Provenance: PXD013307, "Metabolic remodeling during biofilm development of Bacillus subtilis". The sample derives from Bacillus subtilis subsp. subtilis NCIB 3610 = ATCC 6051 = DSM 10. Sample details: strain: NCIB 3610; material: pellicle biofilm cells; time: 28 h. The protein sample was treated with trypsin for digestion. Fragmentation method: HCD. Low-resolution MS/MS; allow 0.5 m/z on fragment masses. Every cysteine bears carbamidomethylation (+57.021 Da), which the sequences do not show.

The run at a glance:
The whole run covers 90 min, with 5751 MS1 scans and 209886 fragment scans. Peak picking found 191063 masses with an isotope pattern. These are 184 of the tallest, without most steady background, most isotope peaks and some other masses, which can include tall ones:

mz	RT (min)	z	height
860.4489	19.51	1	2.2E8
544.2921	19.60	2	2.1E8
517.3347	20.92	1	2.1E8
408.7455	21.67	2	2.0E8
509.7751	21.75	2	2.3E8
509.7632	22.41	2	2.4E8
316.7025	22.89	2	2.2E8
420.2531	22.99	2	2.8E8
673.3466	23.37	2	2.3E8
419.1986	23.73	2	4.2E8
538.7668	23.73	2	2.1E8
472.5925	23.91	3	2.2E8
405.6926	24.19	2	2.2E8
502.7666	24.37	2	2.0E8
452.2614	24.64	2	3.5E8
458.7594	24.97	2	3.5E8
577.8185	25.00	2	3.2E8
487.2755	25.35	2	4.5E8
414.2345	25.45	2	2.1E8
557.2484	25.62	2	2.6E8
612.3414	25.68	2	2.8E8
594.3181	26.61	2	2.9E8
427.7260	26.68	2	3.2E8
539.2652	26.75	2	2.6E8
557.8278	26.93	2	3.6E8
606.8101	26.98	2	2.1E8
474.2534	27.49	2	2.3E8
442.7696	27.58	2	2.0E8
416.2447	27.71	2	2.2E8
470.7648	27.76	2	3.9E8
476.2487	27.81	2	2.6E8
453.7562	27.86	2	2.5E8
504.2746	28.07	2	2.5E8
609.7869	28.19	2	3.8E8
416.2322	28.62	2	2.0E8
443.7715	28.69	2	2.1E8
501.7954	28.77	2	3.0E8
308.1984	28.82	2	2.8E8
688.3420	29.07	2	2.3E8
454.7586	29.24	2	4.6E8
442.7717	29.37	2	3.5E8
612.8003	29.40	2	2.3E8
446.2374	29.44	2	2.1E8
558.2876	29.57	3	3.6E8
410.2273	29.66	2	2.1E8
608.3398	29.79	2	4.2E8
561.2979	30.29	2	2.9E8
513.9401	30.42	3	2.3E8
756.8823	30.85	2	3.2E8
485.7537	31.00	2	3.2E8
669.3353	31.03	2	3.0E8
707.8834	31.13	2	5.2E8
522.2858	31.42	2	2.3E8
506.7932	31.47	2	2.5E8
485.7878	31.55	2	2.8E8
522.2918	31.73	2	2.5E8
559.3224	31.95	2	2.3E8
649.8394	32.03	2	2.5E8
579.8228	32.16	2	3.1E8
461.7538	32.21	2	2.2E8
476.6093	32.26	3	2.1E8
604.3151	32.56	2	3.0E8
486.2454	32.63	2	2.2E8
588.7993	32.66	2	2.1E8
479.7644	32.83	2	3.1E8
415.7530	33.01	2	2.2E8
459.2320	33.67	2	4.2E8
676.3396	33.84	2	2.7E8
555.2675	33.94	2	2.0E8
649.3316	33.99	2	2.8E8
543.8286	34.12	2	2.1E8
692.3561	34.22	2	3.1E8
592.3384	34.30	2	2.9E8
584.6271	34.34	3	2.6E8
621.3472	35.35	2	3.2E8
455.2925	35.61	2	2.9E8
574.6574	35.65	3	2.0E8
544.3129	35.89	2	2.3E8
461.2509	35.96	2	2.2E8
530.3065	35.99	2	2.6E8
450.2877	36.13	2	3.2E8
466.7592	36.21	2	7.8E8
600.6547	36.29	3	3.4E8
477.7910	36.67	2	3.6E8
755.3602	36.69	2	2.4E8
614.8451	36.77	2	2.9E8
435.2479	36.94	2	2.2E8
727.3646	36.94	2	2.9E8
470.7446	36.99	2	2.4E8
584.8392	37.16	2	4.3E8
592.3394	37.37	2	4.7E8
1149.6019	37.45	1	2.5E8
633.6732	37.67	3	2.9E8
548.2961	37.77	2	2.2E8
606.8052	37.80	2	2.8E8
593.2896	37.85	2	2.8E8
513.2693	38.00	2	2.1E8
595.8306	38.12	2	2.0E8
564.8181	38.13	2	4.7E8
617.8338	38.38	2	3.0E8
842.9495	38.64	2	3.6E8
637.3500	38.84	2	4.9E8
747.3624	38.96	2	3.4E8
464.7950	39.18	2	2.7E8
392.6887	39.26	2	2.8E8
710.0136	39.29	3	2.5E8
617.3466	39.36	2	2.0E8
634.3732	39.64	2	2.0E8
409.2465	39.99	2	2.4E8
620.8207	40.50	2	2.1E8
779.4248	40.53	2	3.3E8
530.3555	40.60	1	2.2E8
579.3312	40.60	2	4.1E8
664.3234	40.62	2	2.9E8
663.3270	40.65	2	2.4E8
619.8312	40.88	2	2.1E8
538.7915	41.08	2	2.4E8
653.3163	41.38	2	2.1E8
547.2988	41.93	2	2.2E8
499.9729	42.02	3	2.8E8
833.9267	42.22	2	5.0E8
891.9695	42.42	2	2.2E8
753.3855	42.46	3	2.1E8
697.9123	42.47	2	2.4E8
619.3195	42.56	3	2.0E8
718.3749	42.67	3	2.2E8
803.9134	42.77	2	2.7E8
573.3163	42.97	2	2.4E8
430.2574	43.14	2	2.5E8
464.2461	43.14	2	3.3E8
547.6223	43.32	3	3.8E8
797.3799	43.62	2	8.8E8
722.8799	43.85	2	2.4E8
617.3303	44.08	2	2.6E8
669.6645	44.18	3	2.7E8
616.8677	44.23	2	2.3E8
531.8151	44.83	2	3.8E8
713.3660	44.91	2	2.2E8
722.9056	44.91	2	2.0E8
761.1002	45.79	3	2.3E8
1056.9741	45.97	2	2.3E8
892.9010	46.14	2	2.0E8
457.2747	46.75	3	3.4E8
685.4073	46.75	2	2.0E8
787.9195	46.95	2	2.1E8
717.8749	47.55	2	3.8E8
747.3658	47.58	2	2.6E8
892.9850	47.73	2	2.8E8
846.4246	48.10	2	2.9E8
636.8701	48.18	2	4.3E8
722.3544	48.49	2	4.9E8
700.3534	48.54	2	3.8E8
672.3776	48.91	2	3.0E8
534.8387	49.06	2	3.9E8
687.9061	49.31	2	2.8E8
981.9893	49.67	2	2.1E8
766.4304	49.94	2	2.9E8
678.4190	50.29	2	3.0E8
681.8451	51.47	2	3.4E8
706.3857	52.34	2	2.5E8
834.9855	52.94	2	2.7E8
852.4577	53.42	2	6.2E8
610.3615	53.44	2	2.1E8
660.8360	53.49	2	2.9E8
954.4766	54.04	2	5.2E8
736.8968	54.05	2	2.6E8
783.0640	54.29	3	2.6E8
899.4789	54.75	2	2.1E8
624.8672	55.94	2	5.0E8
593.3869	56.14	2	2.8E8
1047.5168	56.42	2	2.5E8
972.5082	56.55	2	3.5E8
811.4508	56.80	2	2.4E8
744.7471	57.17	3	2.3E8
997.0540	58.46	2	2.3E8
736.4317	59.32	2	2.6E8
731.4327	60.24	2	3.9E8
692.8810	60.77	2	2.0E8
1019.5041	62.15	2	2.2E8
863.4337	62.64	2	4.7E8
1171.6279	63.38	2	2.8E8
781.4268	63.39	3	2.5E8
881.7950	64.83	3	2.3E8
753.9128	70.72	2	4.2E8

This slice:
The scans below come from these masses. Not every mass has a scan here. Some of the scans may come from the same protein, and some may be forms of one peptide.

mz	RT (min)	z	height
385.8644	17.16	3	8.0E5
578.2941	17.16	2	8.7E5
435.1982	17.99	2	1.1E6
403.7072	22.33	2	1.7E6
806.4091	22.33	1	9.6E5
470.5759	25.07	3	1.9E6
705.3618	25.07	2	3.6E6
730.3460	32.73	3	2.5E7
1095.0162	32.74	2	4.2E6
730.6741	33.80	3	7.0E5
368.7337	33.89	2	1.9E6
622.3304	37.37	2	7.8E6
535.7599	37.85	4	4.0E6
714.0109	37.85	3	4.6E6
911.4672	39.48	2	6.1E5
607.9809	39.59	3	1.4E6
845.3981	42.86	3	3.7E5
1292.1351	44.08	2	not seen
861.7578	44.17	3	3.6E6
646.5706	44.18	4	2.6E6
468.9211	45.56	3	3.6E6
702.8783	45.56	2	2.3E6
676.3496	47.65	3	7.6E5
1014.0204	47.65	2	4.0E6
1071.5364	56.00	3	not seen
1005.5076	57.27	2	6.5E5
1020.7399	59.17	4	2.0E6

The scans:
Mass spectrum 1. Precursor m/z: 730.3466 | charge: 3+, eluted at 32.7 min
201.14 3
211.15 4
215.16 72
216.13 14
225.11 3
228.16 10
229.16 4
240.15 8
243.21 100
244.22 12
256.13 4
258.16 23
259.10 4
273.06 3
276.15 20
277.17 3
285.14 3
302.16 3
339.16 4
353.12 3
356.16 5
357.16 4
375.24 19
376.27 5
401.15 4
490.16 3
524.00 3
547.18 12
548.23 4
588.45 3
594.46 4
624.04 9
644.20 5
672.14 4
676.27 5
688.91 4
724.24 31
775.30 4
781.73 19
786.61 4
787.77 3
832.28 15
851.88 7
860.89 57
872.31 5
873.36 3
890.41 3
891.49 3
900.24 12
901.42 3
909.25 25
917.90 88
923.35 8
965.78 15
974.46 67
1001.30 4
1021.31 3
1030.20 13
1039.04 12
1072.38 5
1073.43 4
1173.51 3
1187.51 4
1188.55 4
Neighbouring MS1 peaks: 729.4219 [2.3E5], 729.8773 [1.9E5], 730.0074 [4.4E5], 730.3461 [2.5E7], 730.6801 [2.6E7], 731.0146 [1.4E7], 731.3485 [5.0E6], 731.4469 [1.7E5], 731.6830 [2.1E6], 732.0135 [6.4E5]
Labelled peaks: 276.15 [y2], 375.24 [y3], 490.16 [y4], 547.18 [y5], 676.27 [y6], 775.30 [y7], 890.41 [y8], 588.45 [y10++], 624.04 [y11++], 781.73 [y14++], 832.28 [y15++], 917.90 [y17++], 243.21 [b2], 356.16 [b3], 258.16 [y2-H2O], 225.11 [b2-H2O], 215.16 [a2], 376.27 [y3 isotope], 548.23 [y5 isotope]
First choice: LEINGTDAEAERDVEGDVEK, probability 0.99
Source protein: Electron transfer flavoprotein subunit beta (etfB, P94550)

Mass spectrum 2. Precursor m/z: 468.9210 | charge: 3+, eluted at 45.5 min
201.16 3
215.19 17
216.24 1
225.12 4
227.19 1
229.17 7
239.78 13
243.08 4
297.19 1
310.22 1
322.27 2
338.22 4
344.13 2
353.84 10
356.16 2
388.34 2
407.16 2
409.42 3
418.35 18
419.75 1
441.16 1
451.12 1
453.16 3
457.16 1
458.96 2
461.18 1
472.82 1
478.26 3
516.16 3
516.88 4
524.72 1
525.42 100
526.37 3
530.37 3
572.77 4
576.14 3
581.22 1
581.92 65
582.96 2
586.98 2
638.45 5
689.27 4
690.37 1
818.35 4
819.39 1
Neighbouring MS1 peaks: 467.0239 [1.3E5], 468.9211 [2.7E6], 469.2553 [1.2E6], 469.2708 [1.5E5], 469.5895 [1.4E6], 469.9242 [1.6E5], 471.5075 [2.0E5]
Labelled peaks: 322.27 [y2], 478.26 [y3], 239.78 [y3++], 353.84 [y5++], 418.35 [y6++], 525.42 [y8++], 581.92 [y9++], 638.45 [y10++], 243.08 [b2], 356.16 [b3], 225.12 [b2-H2O], 338.22 [b3-H2O], 453.16 [b4-H2O], 215.19 [a2]
First choice: ELLDVELDRFR, probability 0.99
Source protein: Phosphatase YwpJ (ywpJ, P94592)

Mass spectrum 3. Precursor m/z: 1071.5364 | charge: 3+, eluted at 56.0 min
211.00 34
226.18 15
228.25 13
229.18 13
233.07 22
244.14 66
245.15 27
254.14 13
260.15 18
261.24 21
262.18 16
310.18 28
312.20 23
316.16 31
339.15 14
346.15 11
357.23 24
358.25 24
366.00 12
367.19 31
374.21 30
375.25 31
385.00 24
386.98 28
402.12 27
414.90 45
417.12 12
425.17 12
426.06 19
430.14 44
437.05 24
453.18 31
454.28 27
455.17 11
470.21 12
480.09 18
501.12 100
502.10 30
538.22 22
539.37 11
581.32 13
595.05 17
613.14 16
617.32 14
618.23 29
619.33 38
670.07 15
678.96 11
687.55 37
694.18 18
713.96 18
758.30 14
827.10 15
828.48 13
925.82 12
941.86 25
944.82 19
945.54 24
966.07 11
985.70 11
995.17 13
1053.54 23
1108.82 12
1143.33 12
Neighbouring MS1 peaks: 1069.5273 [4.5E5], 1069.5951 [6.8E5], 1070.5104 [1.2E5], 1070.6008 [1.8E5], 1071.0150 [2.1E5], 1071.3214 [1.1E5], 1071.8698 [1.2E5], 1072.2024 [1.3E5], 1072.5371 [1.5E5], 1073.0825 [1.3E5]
Labelled peaks: -
First choice: not identified

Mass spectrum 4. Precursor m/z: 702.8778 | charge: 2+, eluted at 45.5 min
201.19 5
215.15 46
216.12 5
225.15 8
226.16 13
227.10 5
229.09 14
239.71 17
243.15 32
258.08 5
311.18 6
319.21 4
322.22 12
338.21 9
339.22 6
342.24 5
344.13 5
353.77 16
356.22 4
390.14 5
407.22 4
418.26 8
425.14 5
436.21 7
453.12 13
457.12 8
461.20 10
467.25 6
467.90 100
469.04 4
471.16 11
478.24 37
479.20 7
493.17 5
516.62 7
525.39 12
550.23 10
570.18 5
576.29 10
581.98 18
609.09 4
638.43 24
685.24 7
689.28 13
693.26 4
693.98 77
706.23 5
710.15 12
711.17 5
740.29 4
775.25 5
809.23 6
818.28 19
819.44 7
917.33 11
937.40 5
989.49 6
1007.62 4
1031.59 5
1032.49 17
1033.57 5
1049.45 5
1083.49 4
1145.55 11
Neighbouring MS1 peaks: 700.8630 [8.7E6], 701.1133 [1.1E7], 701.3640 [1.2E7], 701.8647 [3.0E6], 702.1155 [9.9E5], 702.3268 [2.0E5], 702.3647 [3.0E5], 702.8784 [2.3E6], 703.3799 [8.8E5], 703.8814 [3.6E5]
Same neutral mass as scan 2, in a different charge state and at about the same time. Shared peaks include scan 2's b3, y2, y3, y5++, y6++, y8++, y9++ and y10++.
Labelled peaks: 322.22 [y2], 478.24 [y3], 353.77 [y5++], 418.26 [y6++], 467.90 [y7++], 1049.45 [y8], 525.39 [y8++], 581.98 [y9++], 638.43 [y10++], 243.15 [b2], 356.22 [b3], 471.16 [b4], 570.18 [b5], 1083.49 [b9], 461.20 [y3-NH3], 576.29 [y4-NH3], 689.28 [y5-NH3], 818.28 [y6-NH3], 917.33 [y7-NH3], 1031.59 [y8-H2O], 1032.49 [y8-NH3], 1145.55 [y9-NH3], 225.15 [b2-H2O], 338.21 [b3-H2O], 453.12 [b4-H2O], 215.15 [a2], 693.98 [parent-H2O++], 479.20 [y3 isotope], 819.44 [y6-NH3 isotope], 1033.57 [y8-NH3 isotope]
First choice: ELLDVELDRFR, probability 0.99
Source protein: Phosphatase YwpJ (ywpJ, P94592)

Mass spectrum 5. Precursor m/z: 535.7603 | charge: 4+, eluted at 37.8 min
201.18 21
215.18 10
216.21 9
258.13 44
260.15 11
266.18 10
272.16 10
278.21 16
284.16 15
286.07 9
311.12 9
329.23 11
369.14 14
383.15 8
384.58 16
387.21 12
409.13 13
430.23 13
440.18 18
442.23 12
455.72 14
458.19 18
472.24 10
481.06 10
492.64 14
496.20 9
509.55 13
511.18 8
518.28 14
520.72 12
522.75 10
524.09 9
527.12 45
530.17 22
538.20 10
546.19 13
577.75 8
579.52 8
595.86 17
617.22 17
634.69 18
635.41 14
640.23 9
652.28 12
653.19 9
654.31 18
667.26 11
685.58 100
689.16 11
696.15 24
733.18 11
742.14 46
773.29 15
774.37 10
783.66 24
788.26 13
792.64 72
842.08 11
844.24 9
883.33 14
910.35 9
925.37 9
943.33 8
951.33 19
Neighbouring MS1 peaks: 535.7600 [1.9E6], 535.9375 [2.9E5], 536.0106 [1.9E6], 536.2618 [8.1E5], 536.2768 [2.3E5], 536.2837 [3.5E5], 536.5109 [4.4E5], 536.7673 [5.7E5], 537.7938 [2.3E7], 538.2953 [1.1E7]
Labelled peaks: 278.21 [y2], 409.13 [y3], 546.19 [y4], 617.22 [y5], 773.29 [y7], 910.35 [y8], 577.75 [y10++], 634.69 [y11++], 685.58 [y12++], 742.14 [y13++], 792.64 [y14++], 842.08 [y15++], 201.18 [b2], 272.16 [b3], 458.19 [b5], 260.15 [y2-H2O], 369.14 [b4-H2O], 440.18 [b5-H2O], 387.21 [b4 or y7++]
First choice: SIADAVTLTNDEHGVAHMMK, probability 0.99
Source protein: Phosphatase YwpJ (ywpJ, P94592)

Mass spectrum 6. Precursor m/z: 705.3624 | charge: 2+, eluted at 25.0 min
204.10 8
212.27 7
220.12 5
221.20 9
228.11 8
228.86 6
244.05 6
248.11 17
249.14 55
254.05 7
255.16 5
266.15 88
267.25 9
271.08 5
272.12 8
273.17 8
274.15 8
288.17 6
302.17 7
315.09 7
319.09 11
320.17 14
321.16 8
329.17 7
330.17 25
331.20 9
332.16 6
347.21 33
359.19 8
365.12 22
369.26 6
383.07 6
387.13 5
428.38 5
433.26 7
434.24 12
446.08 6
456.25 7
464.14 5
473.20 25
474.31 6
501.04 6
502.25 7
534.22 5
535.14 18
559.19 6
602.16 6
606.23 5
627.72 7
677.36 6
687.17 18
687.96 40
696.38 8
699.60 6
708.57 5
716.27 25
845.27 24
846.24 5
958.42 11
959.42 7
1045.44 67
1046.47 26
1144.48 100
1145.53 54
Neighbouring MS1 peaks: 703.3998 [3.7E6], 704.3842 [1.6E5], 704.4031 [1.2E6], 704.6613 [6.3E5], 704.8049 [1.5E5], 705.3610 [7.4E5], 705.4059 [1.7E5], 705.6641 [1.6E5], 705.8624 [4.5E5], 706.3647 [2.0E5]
Labelled peaks: 288.17 [y2], 359.19 [y3], 473.20 [y4], 602.16 [y5], 716.27 [y6], 845.27 [y7], 958.42 [y8], 1045.44 [y9], 1144.48 [y10], 266.15 [b2], 365.12 [b3], 271.08 [y2-NH3], 456.25 [y4-NH3], 248.11 [b2-H2O], 249.14 [b2-NH3], 347.21 [b3-H2O], 434.24 [b4-H2O], 677.36 [b6-NH3], 696.38 [parent-H2O++], 474.31 [y4 isotope], 846.24 [y7 isotope], 959.42 [y8 isotope], 1046.47 [y9 isotope], 1145.53 [y10 isotope]
First choice: HQVSLENENALR, probability 0.99
Source protein: Phosphatase YwpJ (ywpJ, P94592)

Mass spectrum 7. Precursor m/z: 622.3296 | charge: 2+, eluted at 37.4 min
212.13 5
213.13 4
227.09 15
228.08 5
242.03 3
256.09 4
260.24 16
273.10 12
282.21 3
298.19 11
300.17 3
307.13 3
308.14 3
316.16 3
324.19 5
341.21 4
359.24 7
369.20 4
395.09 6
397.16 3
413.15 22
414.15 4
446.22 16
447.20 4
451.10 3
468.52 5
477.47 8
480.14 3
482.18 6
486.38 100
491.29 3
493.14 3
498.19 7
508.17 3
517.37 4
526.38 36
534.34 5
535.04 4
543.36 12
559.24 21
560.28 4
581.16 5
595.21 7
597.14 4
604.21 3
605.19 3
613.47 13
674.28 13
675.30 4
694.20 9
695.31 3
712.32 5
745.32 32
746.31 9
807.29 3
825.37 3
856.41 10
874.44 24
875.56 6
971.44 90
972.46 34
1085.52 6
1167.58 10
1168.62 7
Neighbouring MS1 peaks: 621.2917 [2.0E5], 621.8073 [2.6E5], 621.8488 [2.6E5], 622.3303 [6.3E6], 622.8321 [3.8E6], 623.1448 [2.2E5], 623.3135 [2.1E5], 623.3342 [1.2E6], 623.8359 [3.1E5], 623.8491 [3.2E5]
Labelled peaks: 260.24 [y2], 359.24 [y3], 446.22 [y4], 559.24 [y5], 674.28 [y6], 745.32 [y7], 874.44 [y8], 971.44 [y9], 486.38 [y9++], 1085.52 [y10], 543.36 [y10++], 273.10 [b3], 242.03 [y2-H2O], 341.21 [y3-H2O], 856.41 [y8-H2O], 477.47 [y9-H2O++], 256.09 [b3-NH3], 482.18 [b5-NH3], 613.47 [parent-H2O++], 447.20 [y4 isotope], 560.28 [y5 isotope], 675.30 [y6 isotope], 746.31 [y7 isotope], 875.56 [y8 isotope], 972.46 [y9 isotope]
First choice: SANPEADLSVLK, probability 0.99
Source protein: Phosphatase YwpJ (ywpJ, P94592)

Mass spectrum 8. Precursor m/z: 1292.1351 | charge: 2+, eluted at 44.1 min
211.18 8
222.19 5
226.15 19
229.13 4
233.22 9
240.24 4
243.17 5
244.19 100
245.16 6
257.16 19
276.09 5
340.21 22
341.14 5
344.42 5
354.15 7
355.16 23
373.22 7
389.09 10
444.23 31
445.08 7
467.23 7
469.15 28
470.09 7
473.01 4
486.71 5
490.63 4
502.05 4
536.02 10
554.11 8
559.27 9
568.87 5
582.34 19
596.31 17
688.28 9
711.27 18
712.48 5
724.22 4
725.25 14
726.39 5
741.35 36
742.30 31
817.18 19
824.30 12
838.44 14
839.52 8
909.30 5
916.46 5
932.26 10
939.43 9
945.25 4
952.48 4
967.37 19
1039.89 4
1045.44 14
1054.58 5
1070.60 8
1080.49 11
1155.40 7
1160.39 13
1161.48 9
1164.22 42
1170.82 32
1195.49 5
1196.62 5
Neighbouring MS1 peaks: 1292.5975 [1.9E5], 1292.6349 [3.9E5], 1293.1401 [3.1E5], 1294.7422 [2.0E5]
Labelled peaks: 244.19 [y2], 373.22 [y3], 444.23 [y4], 559.27 [y5], 688.28 [y6], 817.18 [y7], 932.26 [y8], 1045.44 [y9], 1160.39 [y10], 1164.22 [y20++], 257.16 [b2], 354.15 [b3], 467.23 [b4], 596.31 [b5], 725.25 [b6], 838.44 [b7], 967.37 [b8], 1080.49 [b9], 1195.49 [b10], 1170.82 [b20++], 226.15 [y2-H2O], 355.16 [y3-H2O], 240.24 [b2-NH3], 229.13 [a2], 939.43 [a8], 445.08 [y4 isotope], 726.39 [b6 isotope], 839.52 [b7 isotope], 1161.48 [y10 isotope]
First choice: KKPLEELELDDLDLDEEDAEPK, probability 0.99
Source protein: Electron transfer flavoprotein subunit beta (etfB, P94550)

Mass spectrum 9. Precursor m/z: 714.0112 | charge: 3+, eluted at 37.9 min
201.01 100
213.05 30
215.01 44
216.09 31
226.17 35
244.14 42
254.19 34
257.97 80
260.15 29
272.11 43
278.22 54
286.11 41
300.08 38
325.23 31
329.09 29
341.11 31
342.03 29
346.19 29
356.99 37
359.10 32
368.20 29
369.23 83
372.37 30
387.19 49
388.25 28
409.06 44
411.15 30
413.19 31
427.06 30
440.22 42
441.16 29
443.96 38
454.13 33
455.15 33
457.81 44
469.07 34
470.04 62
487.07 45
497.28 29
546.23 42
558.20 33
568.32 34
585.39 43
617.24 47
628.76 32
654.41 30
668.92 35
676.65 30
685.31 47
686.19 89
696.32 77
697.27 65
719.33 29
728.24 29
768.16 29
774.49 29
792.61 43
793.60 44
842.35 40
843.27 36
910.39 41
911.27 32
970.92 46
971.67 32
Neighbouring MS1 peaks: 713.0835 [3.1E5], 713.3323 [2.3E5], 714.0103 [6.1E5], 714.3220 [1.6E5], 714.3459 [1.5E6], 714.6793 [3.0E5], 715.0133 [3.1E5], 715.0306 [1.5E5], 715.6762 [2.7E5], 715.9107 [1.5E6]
The same neutral mass as scan 5, at another charge and at about the same time. Recurring here: scan 5's b3, y2, y3, y4, y5, y8, y14++ and y15++.
Labelled peaks: 278.22 [y2], 409.06 [y3], 546.23 [y4], 617.24 [y5], 910.39 [y8], 792.61 [y14++], 842.35 [y15++], 970.92 [y18++], 201.01 [b2], 272.11 [b3], 387.19 [b4], 260.15 [y2-H2O], 244.14 [a3], 685.31 [y12++ or y19+++]
First choice: SIADAVTLTNDEHGVAHMMK, probability 0.99
Source protein: Phosphatase YwpJ (ywpJ, P94592)

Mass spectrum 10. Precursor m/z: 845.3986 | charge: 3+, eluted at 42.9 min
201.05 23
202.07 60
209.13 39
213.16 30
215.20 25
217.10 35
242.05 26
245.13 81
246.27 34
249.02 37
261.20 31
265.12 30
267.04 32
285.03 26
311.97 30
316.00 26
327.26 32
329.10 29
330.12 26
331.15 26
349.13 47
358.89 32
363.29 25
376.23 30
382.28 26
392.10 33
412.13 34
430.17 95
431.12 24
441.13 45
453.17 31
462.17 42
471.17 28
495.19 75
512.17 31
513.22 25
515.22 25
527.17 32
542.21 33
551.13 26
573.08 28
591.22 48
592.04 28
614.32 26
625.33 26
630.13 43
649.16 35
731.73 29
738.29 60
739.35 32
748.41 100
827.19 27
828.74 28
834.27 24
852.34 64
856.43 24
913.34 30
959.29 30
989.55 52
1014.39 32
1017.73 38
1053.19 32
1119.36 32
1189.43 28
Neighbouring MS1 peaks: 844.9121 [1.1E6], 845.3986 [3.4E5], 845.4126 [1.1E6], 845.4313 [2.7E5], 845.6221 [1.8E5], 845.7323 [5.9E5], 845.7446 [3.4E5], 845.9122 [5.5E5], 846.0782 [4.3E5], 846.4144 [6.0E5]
Labelled peaks: 349.13 [y3], 462.17 [y4], 591.22 [y5], 738.29 [y6], 852.34 [y7], 989.55 [y8], 495.19 [y8++], 1189.43 [y10], 731.73 [y13++], 1017.73 [y18++], 1053.19 [y19++], 430.17 [b3], 630.13 [b5], 959.29 [b8], 834.27 [y7-H2O], 412.13 [b3-H2O], 265.12 [a2], 431.12 [b3 isotope], 739.35 [y6 isotope]
First choice: YEHAEDLTLVSSAEHNFELSSR, probability 0.99
Source protein: Phosphatase YwpJ (ywpJ, P94592)

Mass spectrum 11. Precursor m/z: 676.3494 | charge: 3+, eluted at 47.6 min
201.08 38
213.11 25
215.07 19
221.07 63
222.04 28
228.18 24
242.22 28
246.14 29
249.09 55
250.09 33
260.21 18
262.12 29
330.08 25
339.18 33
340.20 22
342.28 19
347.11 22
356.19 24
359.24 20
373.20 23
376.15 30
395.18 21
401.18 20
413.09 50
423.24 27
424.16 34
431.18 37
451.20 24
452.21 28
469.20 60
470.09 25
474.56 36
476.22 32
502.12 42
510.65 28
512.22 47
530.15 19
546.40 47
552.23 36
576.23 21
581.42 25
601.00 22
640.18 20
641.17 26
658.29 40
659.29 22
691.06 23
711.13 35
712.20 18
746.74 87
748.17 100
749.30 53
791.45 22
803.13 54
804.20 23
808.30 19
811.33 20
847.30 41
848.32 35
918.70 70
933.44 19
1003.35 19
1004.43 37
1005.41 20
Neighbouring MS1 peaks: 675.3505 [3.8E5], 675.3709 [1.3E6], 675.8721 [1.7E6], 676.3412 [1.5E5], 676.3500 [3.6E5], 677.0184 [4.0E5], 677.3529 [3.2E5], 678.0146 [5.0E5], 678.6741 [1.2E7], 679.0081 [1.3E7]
Labelled peaks: 262.12 [y2], 376.15 [y3], 576.23 [y5], 691.06 [y6], 748.17 [y7], 847.30 [y8], 424.16 [y8++], 242.22 [b2], 356.19 [b3], 469.20 [b4], 808.30 [b7], 640.18 [b12++], 452.21 [b4-NH3], 510.65 [b9-H2O++], 470.09 [b4 isotope], 749.30 [y7 isotope]
First choice: QLNIPLEETAAVGDSLNDK, probability 0.99
Source protein: Phosphatase YwpJ (ywpJ, P94592)

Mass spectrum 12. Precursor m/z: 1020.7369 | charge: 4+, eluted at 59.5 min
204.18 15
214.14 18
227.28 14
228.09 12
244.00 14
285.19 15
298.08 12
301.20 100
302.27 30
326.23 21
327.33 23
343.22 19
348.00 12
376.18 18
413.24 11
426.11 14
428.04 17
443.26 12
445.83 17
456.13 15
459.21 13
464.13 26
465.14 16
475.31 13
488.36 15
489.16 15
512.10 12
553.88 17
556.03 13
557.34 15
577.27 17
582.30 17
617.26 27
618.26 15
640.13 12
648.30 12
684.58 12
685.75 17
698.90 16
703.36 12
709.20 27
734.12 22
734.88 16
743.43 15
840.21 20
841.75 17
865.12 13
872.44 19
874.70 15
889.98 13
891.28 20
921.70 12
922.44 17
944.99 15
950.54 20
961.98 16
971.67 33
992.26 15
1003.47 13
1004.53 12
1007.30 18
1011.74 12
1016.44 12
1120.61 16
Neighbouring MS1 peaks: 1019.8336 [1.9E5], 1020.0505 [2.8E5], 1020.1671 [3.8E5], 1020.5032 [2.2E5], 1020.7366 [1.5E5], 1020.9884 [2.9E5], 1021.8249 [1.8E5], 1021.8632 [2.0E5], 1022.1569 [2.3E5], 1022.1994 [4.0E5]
Labelled peaks: -
First choice: not identified

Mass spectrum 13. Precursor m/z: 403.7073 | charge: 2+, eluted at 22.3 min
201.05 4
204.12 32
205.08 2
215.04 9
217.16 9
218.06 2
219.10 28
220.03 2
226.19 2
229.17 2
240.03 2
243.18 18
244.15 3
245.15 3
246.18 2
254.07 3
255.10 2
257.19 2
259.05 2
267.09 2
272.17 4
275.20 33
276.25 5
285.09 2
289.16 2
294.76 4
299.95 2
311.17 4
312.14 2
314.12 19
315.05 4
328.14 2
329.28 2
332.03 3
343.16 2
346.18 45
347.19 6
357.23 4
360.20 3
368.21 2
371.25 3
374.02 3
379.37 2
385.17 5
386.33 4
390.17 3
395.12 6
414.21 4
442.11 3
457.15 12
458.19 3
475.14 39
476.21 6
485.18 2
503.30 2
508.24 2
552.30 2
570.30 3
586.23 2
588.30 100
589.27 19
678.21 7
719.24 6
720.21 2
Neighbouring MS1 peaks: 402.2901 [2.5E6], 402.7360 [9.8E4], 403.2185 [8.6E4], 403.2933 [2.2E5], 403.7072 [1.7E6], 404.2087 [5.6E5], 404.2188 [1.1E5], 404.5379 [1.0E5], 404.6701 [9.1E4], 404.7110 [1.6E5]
Labelled peaks: 204.12 [y2], 275.20 [y3], 346.18 [y4], 475.14 [y5], 588.30 [y6], 219.10 [b2], 257.19 [y3-H2O], 457.15 [y5-H2O], 570.30 [y6-H2O], 201.05 [b2-H2O], 314.12 [b3-H2O], 476.21 [y5 isotope], 589.27 [y6 isotope]
First choice: SMLEAAGK, probability 0.99
Source protein: Phosphatase YwpJ (ywpJ, P94592)

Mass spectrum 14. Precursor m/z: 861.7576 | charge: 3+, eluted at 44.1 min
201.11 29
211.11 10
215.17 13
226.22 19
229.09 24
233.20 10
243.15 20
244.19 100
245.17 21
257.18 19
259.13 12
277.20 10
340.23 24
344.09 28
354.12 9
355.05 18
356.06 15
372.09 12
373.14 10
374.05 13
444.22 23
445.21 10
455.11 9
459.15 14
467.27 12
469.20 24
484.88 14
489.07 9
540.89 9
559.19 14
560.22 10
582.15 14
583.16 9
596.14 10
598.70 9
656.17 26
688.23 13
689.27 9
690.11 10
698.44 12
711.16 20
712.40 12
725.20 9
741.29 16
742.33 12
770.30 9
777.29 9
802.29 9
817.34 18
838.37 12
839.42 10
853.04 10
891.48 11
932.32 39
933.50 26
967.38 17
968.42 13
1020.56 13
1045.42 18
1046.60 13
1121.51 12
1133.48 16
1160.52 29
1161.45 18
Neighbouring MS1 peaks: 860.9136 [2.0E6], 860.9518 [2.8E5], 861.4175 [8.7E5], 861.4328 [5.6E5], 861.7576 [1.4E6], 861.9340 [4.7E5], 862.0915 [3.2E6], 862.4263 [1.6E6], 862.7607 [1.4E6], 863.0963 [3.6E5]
The same neutral mass as scan 8, at another charge and at about the same time. Shared peaks include that scan's y3, y4, y5, y6, y7, y8, y9 and y10.
Labelled peaks: 244.19 [y2], 373.14 [y3], 444.22 [y4], 559.19 [y5], 688.23 [y6], 817.34 [y7], 932.32 [y8], 1045.42 [y9], 1160.52 [y10], 257.18 [b2], 467.27 [b4], 540.89 [b9++], 656.17 [b11++], 229.09 [a2], 445.21 [y4 isotope], 933.50 [y8 isotope], 1046.60 [y9 isotope], 1161.45 [y10 isotope]
First choice: KKPLEELELDDLDLDEEDAEPK, probability 0.99
Source protein: Electron transfer flavoprotein subunit beta (etfB, P94550)

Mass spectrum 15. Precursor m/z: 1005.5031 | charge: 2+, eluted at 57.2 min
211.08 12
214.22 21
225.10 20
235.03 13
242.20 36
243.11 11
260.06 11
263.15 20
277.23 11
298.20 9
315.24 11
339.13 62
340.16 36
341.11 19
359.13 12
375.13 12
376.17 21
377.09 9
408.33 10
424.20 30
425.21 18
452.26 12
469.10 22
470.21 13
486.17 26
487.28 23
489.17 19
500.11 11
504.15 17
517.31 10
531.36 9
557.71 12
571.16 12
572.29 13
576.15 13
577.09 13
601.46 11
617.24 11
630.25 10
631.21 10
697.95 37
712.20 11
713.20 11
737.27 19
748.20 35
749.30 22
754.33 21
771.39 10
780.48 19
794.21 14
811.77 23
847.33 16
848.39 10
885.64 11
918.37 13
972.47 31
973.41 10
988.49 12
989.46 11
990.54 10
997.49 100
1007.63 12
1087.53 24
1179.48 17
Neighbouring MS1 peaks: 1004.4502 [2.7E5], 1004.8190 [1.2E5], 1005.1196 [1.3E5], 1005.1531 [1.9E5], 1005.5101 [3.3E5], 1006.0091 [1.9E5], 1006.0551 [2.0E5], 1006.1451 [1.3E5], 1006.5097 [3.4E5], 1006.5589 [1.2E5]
Relative to scan 11, this peptide measures about 17.03 Da lighter. Recurring here: scan 11's y3, y5, y7 and y8. Shifted by that mass: that scan's b2 to 225.10, b3 to 339.13, b4 to 452.26.
Labelled peaks: 376.17 [y3], 489.17 [y4], 576.15 [y5], 748.20 [y7], 847.33 [y8], 918.37 [y9], 989.46 [y10], 225.10 [b2], 339.13 [b3], 452.26 [b4], 359.13 [y3-NH3], 972.47 [y10-NH3], 424.20 [a4], 749.30 [y7 isotope], 848.39 [y8 isotope], 973.41 [y10-NH3 isotope]
First choice: (pyro)-QLNIPLEETAAVGDSLNDK, probability 0.99
Source protein: Phosphatase YwpJ (ywpJ, P94592)

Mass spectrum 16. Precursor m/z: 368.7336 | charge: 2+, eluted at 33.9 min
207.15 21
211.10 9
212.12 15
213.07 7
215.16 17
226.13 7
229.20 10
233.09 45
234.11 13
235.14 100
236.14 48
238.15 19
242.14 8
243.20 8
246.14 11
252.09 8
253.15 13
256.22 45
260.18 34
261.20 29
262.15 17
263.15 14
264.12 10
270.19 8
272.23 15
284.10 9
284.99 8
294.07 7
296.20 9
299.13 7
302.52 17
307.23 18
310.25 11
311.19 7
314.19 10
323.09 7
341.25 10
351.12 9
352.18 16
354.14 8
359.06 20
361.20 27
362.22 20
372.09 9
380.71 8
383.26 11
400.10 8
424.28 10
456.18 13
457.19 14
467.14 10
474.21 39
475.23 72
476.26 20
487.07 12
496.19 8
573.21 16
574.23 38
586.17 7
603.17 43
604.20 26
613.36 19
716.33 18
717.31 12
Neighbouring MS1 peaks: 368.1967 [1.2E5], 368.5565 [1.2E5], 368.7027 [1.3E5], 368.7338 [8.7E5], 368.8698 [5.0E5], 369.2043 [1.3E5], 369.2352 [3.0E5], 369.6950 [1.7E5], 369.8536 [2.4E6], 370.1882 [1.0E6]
Labelled peaks: -
First choice: unknown

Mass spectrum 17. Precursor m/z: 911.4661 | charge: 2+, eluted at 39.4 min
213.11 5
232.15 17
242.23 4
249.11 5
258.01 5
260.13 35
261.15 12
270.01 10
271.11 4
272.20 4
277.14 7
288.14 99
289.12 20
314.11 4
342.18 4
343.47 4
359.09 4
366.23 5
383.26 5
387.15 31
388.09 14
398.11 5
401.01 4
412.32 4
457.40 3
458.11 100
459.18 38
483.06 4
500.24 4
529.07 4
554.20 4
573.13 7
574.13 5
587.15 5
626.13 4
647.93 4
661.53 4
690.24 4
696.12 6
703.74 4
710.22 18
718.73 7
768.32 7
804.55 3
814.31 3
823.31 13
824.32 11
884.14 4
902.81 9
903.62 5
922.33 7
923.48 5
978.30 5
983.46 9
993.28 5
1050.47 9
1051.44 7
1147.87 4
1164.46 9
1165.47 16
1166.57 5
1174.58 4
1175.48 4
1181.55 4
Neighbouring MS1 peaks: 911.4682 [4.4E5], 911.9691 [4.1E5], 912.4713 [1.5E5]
Labelled peaks: 232.15 [y2], 458.11 [y4], 573.13 [y5], 710.22 [y6], 823.31 [y7], 922.33 [y8], 1050.47 [y10], 1164.46 [y11], 288.14 [b2], 387.15 [b3], 500.24 [b4], 587.15 [b5], 270.01 [b2-H2O], 260.13 [a2], 359.09 [a3], 459.18 [y4 isotope], 923.48 [y8 isotope]
First choice: TWVISANGAVIHDPEGR, probability 0.99
Source protein: Phosphatase YwpJ (ywpJ, P94592)

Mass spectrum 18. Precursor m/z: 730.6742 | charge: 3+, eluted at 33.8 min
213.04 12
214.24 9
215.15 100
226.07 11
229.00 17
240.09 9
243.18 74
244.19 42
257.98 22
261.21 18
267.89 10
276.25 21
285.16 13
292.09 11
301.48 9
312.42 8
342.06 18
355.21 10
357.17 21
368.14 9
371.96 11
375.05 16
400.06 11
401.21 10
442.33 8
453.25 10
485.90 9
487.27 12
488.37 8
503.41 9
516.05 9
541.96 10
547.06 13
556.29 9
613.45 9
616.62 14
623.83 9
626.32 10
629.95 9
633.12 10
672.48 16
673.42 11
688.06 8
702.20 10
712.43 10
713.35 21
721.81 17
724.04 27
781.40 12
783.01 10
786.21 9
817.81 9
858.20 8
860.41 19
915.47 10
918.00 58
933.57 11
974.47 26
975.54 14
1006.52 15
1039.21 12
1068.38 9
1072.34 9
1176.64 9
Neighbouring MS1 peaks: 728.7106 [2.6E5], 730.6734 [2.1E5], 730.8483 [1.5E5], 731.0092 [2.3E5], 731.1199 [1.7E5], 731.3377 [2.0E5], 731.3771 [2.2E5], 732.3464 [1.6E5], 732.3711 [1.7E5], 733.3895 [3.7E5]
Relative to scan 1, the neutral mass is about 0.98 Da heavier. Shared peaks include scan 1's b2, y2, y3, y5, y11++, y14++ and y17++.
Labelled peaks: 276.25 [y2], 375.05 [y3], 547.06 [y5], 623.83 [y11++], 688.06 [y12++], 724.04 [y13++], 781.40 [y14++], 860.41 [y16++], 918.00 [y17++], 974.47 [y18++], 1039.21 [y19++], 243.18 [b2], 357.17 [y3-H2O], 215.15 [a2]
First choice: LEIN(deam)GTDAEAERDVEGDVEK, probability 0.98
Source protein: Electron transfer flavoprotein subunit beta (etfB, P94550)

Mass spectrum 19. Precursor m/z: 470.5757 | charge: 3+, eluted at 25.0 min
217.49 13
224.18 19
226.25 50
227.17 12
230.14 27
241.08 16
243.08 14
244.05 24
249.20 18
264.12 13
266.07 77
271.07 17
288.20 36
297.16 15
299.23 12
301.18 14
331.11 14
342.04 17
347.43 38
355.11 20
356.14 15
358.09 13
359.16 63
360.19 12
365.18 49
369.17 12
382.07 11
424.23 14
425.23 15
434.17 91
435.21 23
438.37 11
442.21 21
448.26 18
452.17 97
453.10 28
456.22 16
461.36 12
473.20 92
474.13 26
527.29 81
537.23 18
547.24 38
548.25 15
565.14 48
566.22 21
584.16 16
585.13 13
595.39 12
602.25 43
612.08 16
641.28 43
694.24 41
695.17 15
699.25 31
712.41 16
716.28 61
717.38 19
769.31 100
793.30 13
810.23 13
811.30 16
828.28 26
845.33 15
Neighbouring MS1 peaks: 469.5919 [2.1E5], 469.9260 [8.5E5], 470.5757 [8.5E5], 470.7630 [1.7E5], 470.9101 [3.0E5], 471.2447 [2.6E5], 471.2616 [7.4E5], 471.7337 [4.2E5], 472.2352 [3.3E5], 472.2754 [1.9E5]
Same neutral mass as scan 6, in a different charge state and at about the same time. The peaks in common include scan 6's b2, b3, y2, y3, y4, y5, y6 and y7.
Labelled peaks: 288.20 [y2], 359.16 [y3], 473.20 [y4], 602.25 [y5], 716.28 [y6], 845.33 [y7], 266.07 [b2], 365.18 [b3], 452.17 [b4], 565.14 [b5], 694.24 [b6], 347.43 [b6++], 271.07 [y2-NH3], 456.22 [y4-NH3], 434.17 [b4-H2O], 547.24 [b5-H2O], 537.23 [a5], 360.19 [y3 isotope], 435.21 [b4-H2O isotope], 453.10 [b4 isotope], 474.13 [y4 isotope], 566.22 [b5 isotope], 695.17 [b6 isotope], 717.38 [y6 isotope]
First choice: HQVSLENENALR, probability 0.99
Source protein: Phosphatase YwpJ (ywpJ, P94592)

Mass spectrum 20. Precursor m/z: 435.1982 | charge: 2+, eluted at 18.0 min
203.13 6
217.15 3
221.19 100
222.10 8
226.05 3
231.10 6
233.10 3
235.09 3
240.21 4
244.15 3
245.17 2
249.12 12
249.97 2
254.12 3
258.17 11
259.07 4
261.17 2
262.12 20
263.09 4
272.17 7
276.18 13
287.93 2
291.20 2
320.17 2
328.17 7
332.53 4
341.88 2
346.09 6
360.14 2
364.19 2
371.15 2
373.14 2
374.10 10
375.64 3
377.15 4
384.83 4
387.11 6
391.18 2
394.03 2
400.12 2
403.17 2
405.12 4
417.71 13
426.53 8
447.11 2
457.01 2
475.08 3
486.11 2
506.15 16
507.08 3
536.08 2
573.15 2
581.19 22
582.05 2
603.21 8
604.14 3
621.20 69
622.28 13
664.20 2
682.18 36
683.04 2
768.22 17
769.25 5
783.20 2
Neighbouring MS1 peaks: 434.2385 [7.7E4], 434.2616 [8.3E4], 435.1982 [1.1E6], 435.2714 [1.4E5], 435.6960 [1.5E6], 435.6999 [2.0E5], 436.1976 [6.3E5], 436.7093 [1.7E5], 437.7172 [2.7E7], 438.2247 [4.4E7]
Labelled peaks: 276.18 [y2], 405.12 [y3], 506.15 [y4], 621.20 [y5], 768.22 [y6], 249.12 [b2], 364.19 [b3], 258.17 [y2-H2O], 387.11 [y3-H2O], 603.21 [y5-H2O], 231.10 [b2-H2O], 346.09 [b3-H2O], 447.11 [b4-H2O], 221.19 [a2], 507.08 [y4 isotope], 622.28 [y5 isotope], 769.25 [y6 isotope]
First choice: TFDTEEK, probability 0.99
Source protein: Electron transfer flavoprotein subunit beta (etfB, P94550)

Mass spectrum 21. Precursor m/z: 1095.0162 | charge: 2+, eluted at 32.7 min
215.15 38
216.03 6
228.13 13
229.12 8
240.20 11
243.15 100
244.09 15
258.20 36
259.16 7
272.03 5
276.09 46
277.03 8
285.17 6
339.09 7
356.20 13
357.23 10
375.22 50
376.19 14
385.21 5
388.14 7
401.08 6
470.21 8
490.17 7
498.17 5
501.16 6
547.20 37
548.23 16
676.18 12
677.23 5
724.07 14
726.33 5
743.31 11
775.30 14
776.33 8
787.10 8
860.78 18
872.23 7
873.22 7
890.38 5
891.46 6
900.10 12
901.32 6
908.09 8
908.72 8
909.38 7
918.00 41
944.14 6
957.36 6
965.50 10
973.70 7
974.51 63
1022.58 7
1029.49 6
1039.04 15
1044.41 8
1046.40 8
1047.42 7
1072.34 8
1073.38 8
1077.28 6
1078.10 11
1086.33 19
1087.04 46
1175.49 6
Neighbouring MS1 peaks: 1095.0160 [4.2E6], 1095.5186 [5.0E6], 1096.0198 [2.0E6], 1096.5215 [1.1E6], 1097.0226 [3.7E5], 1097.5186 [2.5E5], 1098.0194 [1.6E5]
The same neutral mass as scan 1, in a different charge state and at about the same time. The peaks in common include scan 1's b3, y2, y3, y4, y5, y6, y7 and y8.
Labelled peaks: 276.09 [y2], 375.22 [y3], 490.17 [y4], 547.20 [y5], 676.18 [y6], 775.30 [y7], 890.38 [y8], 1046.40 [y9], 1175.49 [y10], 724.07 [y13++], 243.15 [b2], 356.20 [b3], 470.21 [b4], 743.31 [b7], 908.09 [b17++], 339.09 [b3-NH3], 726.33 [b7-NH3], 215.15 [a2], 376.19 [y3 isotope], 548.23 [y5 isotope], 677.23 [y6 isotope], 776.33 [y7 isotope]
First choice: LEINGTDAEAERDVEGDVEK, probability 0.99
Source protein: Electron transfer flavoprotein subunit beta (etfB, P94550)

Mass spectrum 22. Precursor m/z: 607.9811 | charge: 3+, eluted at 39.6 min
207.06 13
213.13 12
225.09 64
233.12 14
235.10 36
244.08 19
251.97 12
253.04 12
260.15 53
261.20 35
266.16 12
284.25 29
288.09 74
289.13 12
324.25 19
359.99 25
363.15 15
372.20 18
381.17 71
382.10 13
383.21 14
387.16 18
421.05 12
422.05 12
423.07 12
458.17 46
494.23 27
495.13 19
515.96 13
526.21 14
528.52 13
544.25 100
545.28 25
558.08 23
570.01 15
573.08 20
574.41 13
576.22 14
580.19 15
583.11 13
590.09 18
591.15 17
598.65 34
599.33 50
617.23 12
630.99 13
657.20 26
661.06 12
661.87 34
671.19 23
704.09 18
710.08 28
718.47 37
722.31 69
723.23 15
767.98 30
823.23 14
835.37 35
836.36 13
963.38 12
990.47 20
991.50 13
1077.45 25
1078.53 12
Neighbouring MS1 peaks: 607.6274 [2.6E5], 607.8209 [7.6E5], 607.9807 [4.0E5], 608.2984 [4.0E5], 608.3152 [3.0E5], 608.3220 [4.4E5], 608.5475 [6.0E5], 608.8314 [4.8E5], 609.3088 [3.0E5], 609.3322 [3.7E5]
Same neutral mass as scan 17, at another charge and at about the same time. Shared peaks include scan 17's b2, b3, y4, y5, y6 and y7.
Labelled peaks: 458.17 [y4], 573.08 [y5], 710.08 [y6], 823.23 [y7], 526.21 [y10++], 583.11 [y11++], 661.87 [y13++], 718.47 [y14++], 767.98 [y15++], 288.09 [b2], 387.16 [b3], 722.31 [b14-H2O++], 260.15 [a2]
First choice: TWVISANGAVIHDPEGR, probability 0.99
Source protein: Phosphatase YwpJ (ywpJ, P94592)

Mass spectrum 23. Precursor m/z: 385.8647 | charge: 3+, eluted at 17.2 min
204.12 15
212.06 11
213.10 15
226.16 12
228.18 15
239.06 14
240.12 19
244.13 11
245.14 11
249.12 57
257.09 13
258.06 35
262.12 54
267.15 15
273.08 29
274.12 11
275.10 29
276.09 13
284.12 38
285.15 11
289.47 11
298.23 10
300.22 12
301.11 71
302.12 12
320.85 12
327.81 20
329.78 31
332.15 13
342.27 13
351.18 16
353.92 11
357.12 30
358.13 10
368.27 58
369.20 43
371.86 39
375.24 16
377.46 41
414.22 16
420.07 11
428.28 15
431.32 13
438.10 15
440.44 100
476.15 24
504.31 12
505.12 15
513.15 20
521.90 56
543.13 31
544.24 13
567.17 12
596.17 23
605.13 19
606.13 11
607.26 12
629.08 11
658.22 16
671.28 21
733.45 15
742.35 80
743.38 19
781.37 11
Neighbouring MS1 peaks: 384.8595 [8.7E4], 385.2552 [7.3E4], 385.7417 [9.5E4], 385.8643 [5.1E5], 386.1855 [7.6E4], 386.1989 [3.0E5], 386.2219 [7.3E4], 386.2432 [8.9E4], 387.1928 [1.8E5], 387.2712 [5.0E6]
Labelled peaks: 262.12 [y2], 375.24 [y3], 476.15 [y4], 605.13 [y5], 742.35 [y6], 371.86 [y6++], 440.44 [y7++], 521.90 [y8++], 414.22 [b3], 781.37 [b6], 505.12 [b8++], 249.12 [a2], 743.38 [y6 isotope]
First choice: LYHHETIDK, probability 0.99
Source protein: Phosphatase YwpJ (ywpJ, P94592)

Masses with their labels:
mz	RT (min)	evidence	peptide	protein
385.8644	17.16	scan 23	LYHHETIDK	ywpJ
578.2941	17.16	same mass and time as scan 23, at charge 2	LYHHETIDK	ywpJ
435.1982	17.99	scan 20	TFDTEEK	etfB
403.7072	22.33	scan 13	SMLEAAGK	ywpJ
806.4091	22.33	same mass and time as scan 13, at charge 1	SMLEAAGK	ywpJ
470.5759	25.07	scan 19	HQVSLENENALR	ywpJ
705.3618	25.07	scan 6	HQVSLENENALR	ywpJ
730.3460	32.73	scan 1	LEINGTDAEAERDVEGDVEK	etfB
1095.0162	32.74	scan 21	LEINGTDAEAERDVEGDVEK	etfB
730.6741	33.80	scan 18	LEIN(deam)GTDAEAERDVEGDVEK	etfB
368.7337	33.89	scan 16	unassigned	-
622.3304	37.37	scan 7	SANPEADLSVLK	ywpJ
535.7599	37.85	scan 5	SIADAVTLTNDEHGVAHMMK	ywpJ
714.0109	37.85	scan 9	SIADAVTLTNDEHGVAHMMK	ywpJ
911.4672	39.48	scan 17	TWVISANGAVIHDPEGR	ywpJ
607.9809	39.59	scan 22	TWVISANGAVIHDPEGR	ywpJ
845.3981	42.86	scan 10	YEHAEDLTLVSSAEHNFELSSR	ywpJ
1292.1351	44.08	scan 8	KKPLEELELDDLDLDEEDAEPK	etfB
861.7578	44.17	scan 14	KKPLEELELDDLDLDEEDAEPK	etfB
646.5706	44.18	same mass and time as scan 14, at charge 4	KKPLEELELDDLDLDEEDAEPK	etfB
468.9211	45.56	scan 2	ELLDVELDRFR	ywpJ
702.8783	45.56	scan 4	ELLDVELDRFR	ywpJ
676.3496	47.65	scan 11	QLNIPLEETAAVGDSLNDK	ywpJ
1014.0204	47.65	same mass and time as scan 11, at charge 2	QLNIPLEETAAVGDSLNDK	ywpJ
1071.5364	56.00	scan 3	unassigned	-
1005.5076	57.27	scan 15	(pyro)-QLNIPLEETAAVGDSLNDK	ywpJ
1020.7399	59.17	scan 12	unassigned	-

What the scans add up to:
- Scans 1, 8, 14, 18, 20 and 21: 3 peptides of Electron transfer flavoprotein subunit beta (etfB, P94550). These scans cover residues 10-16, 146-165 and 196-217 of its 257 residues.
- Scans 2, 4, 5, 6, 7, 9, 10, 11, 13, 15, 17, 19, 22 and 23: 9 peptides of Phosphatase YwpJ (ywpJ, P94592). These scans cover residues 17-28, 59-84, 117-139, 189-210, 224-250 and 263-282 of its 285 residues.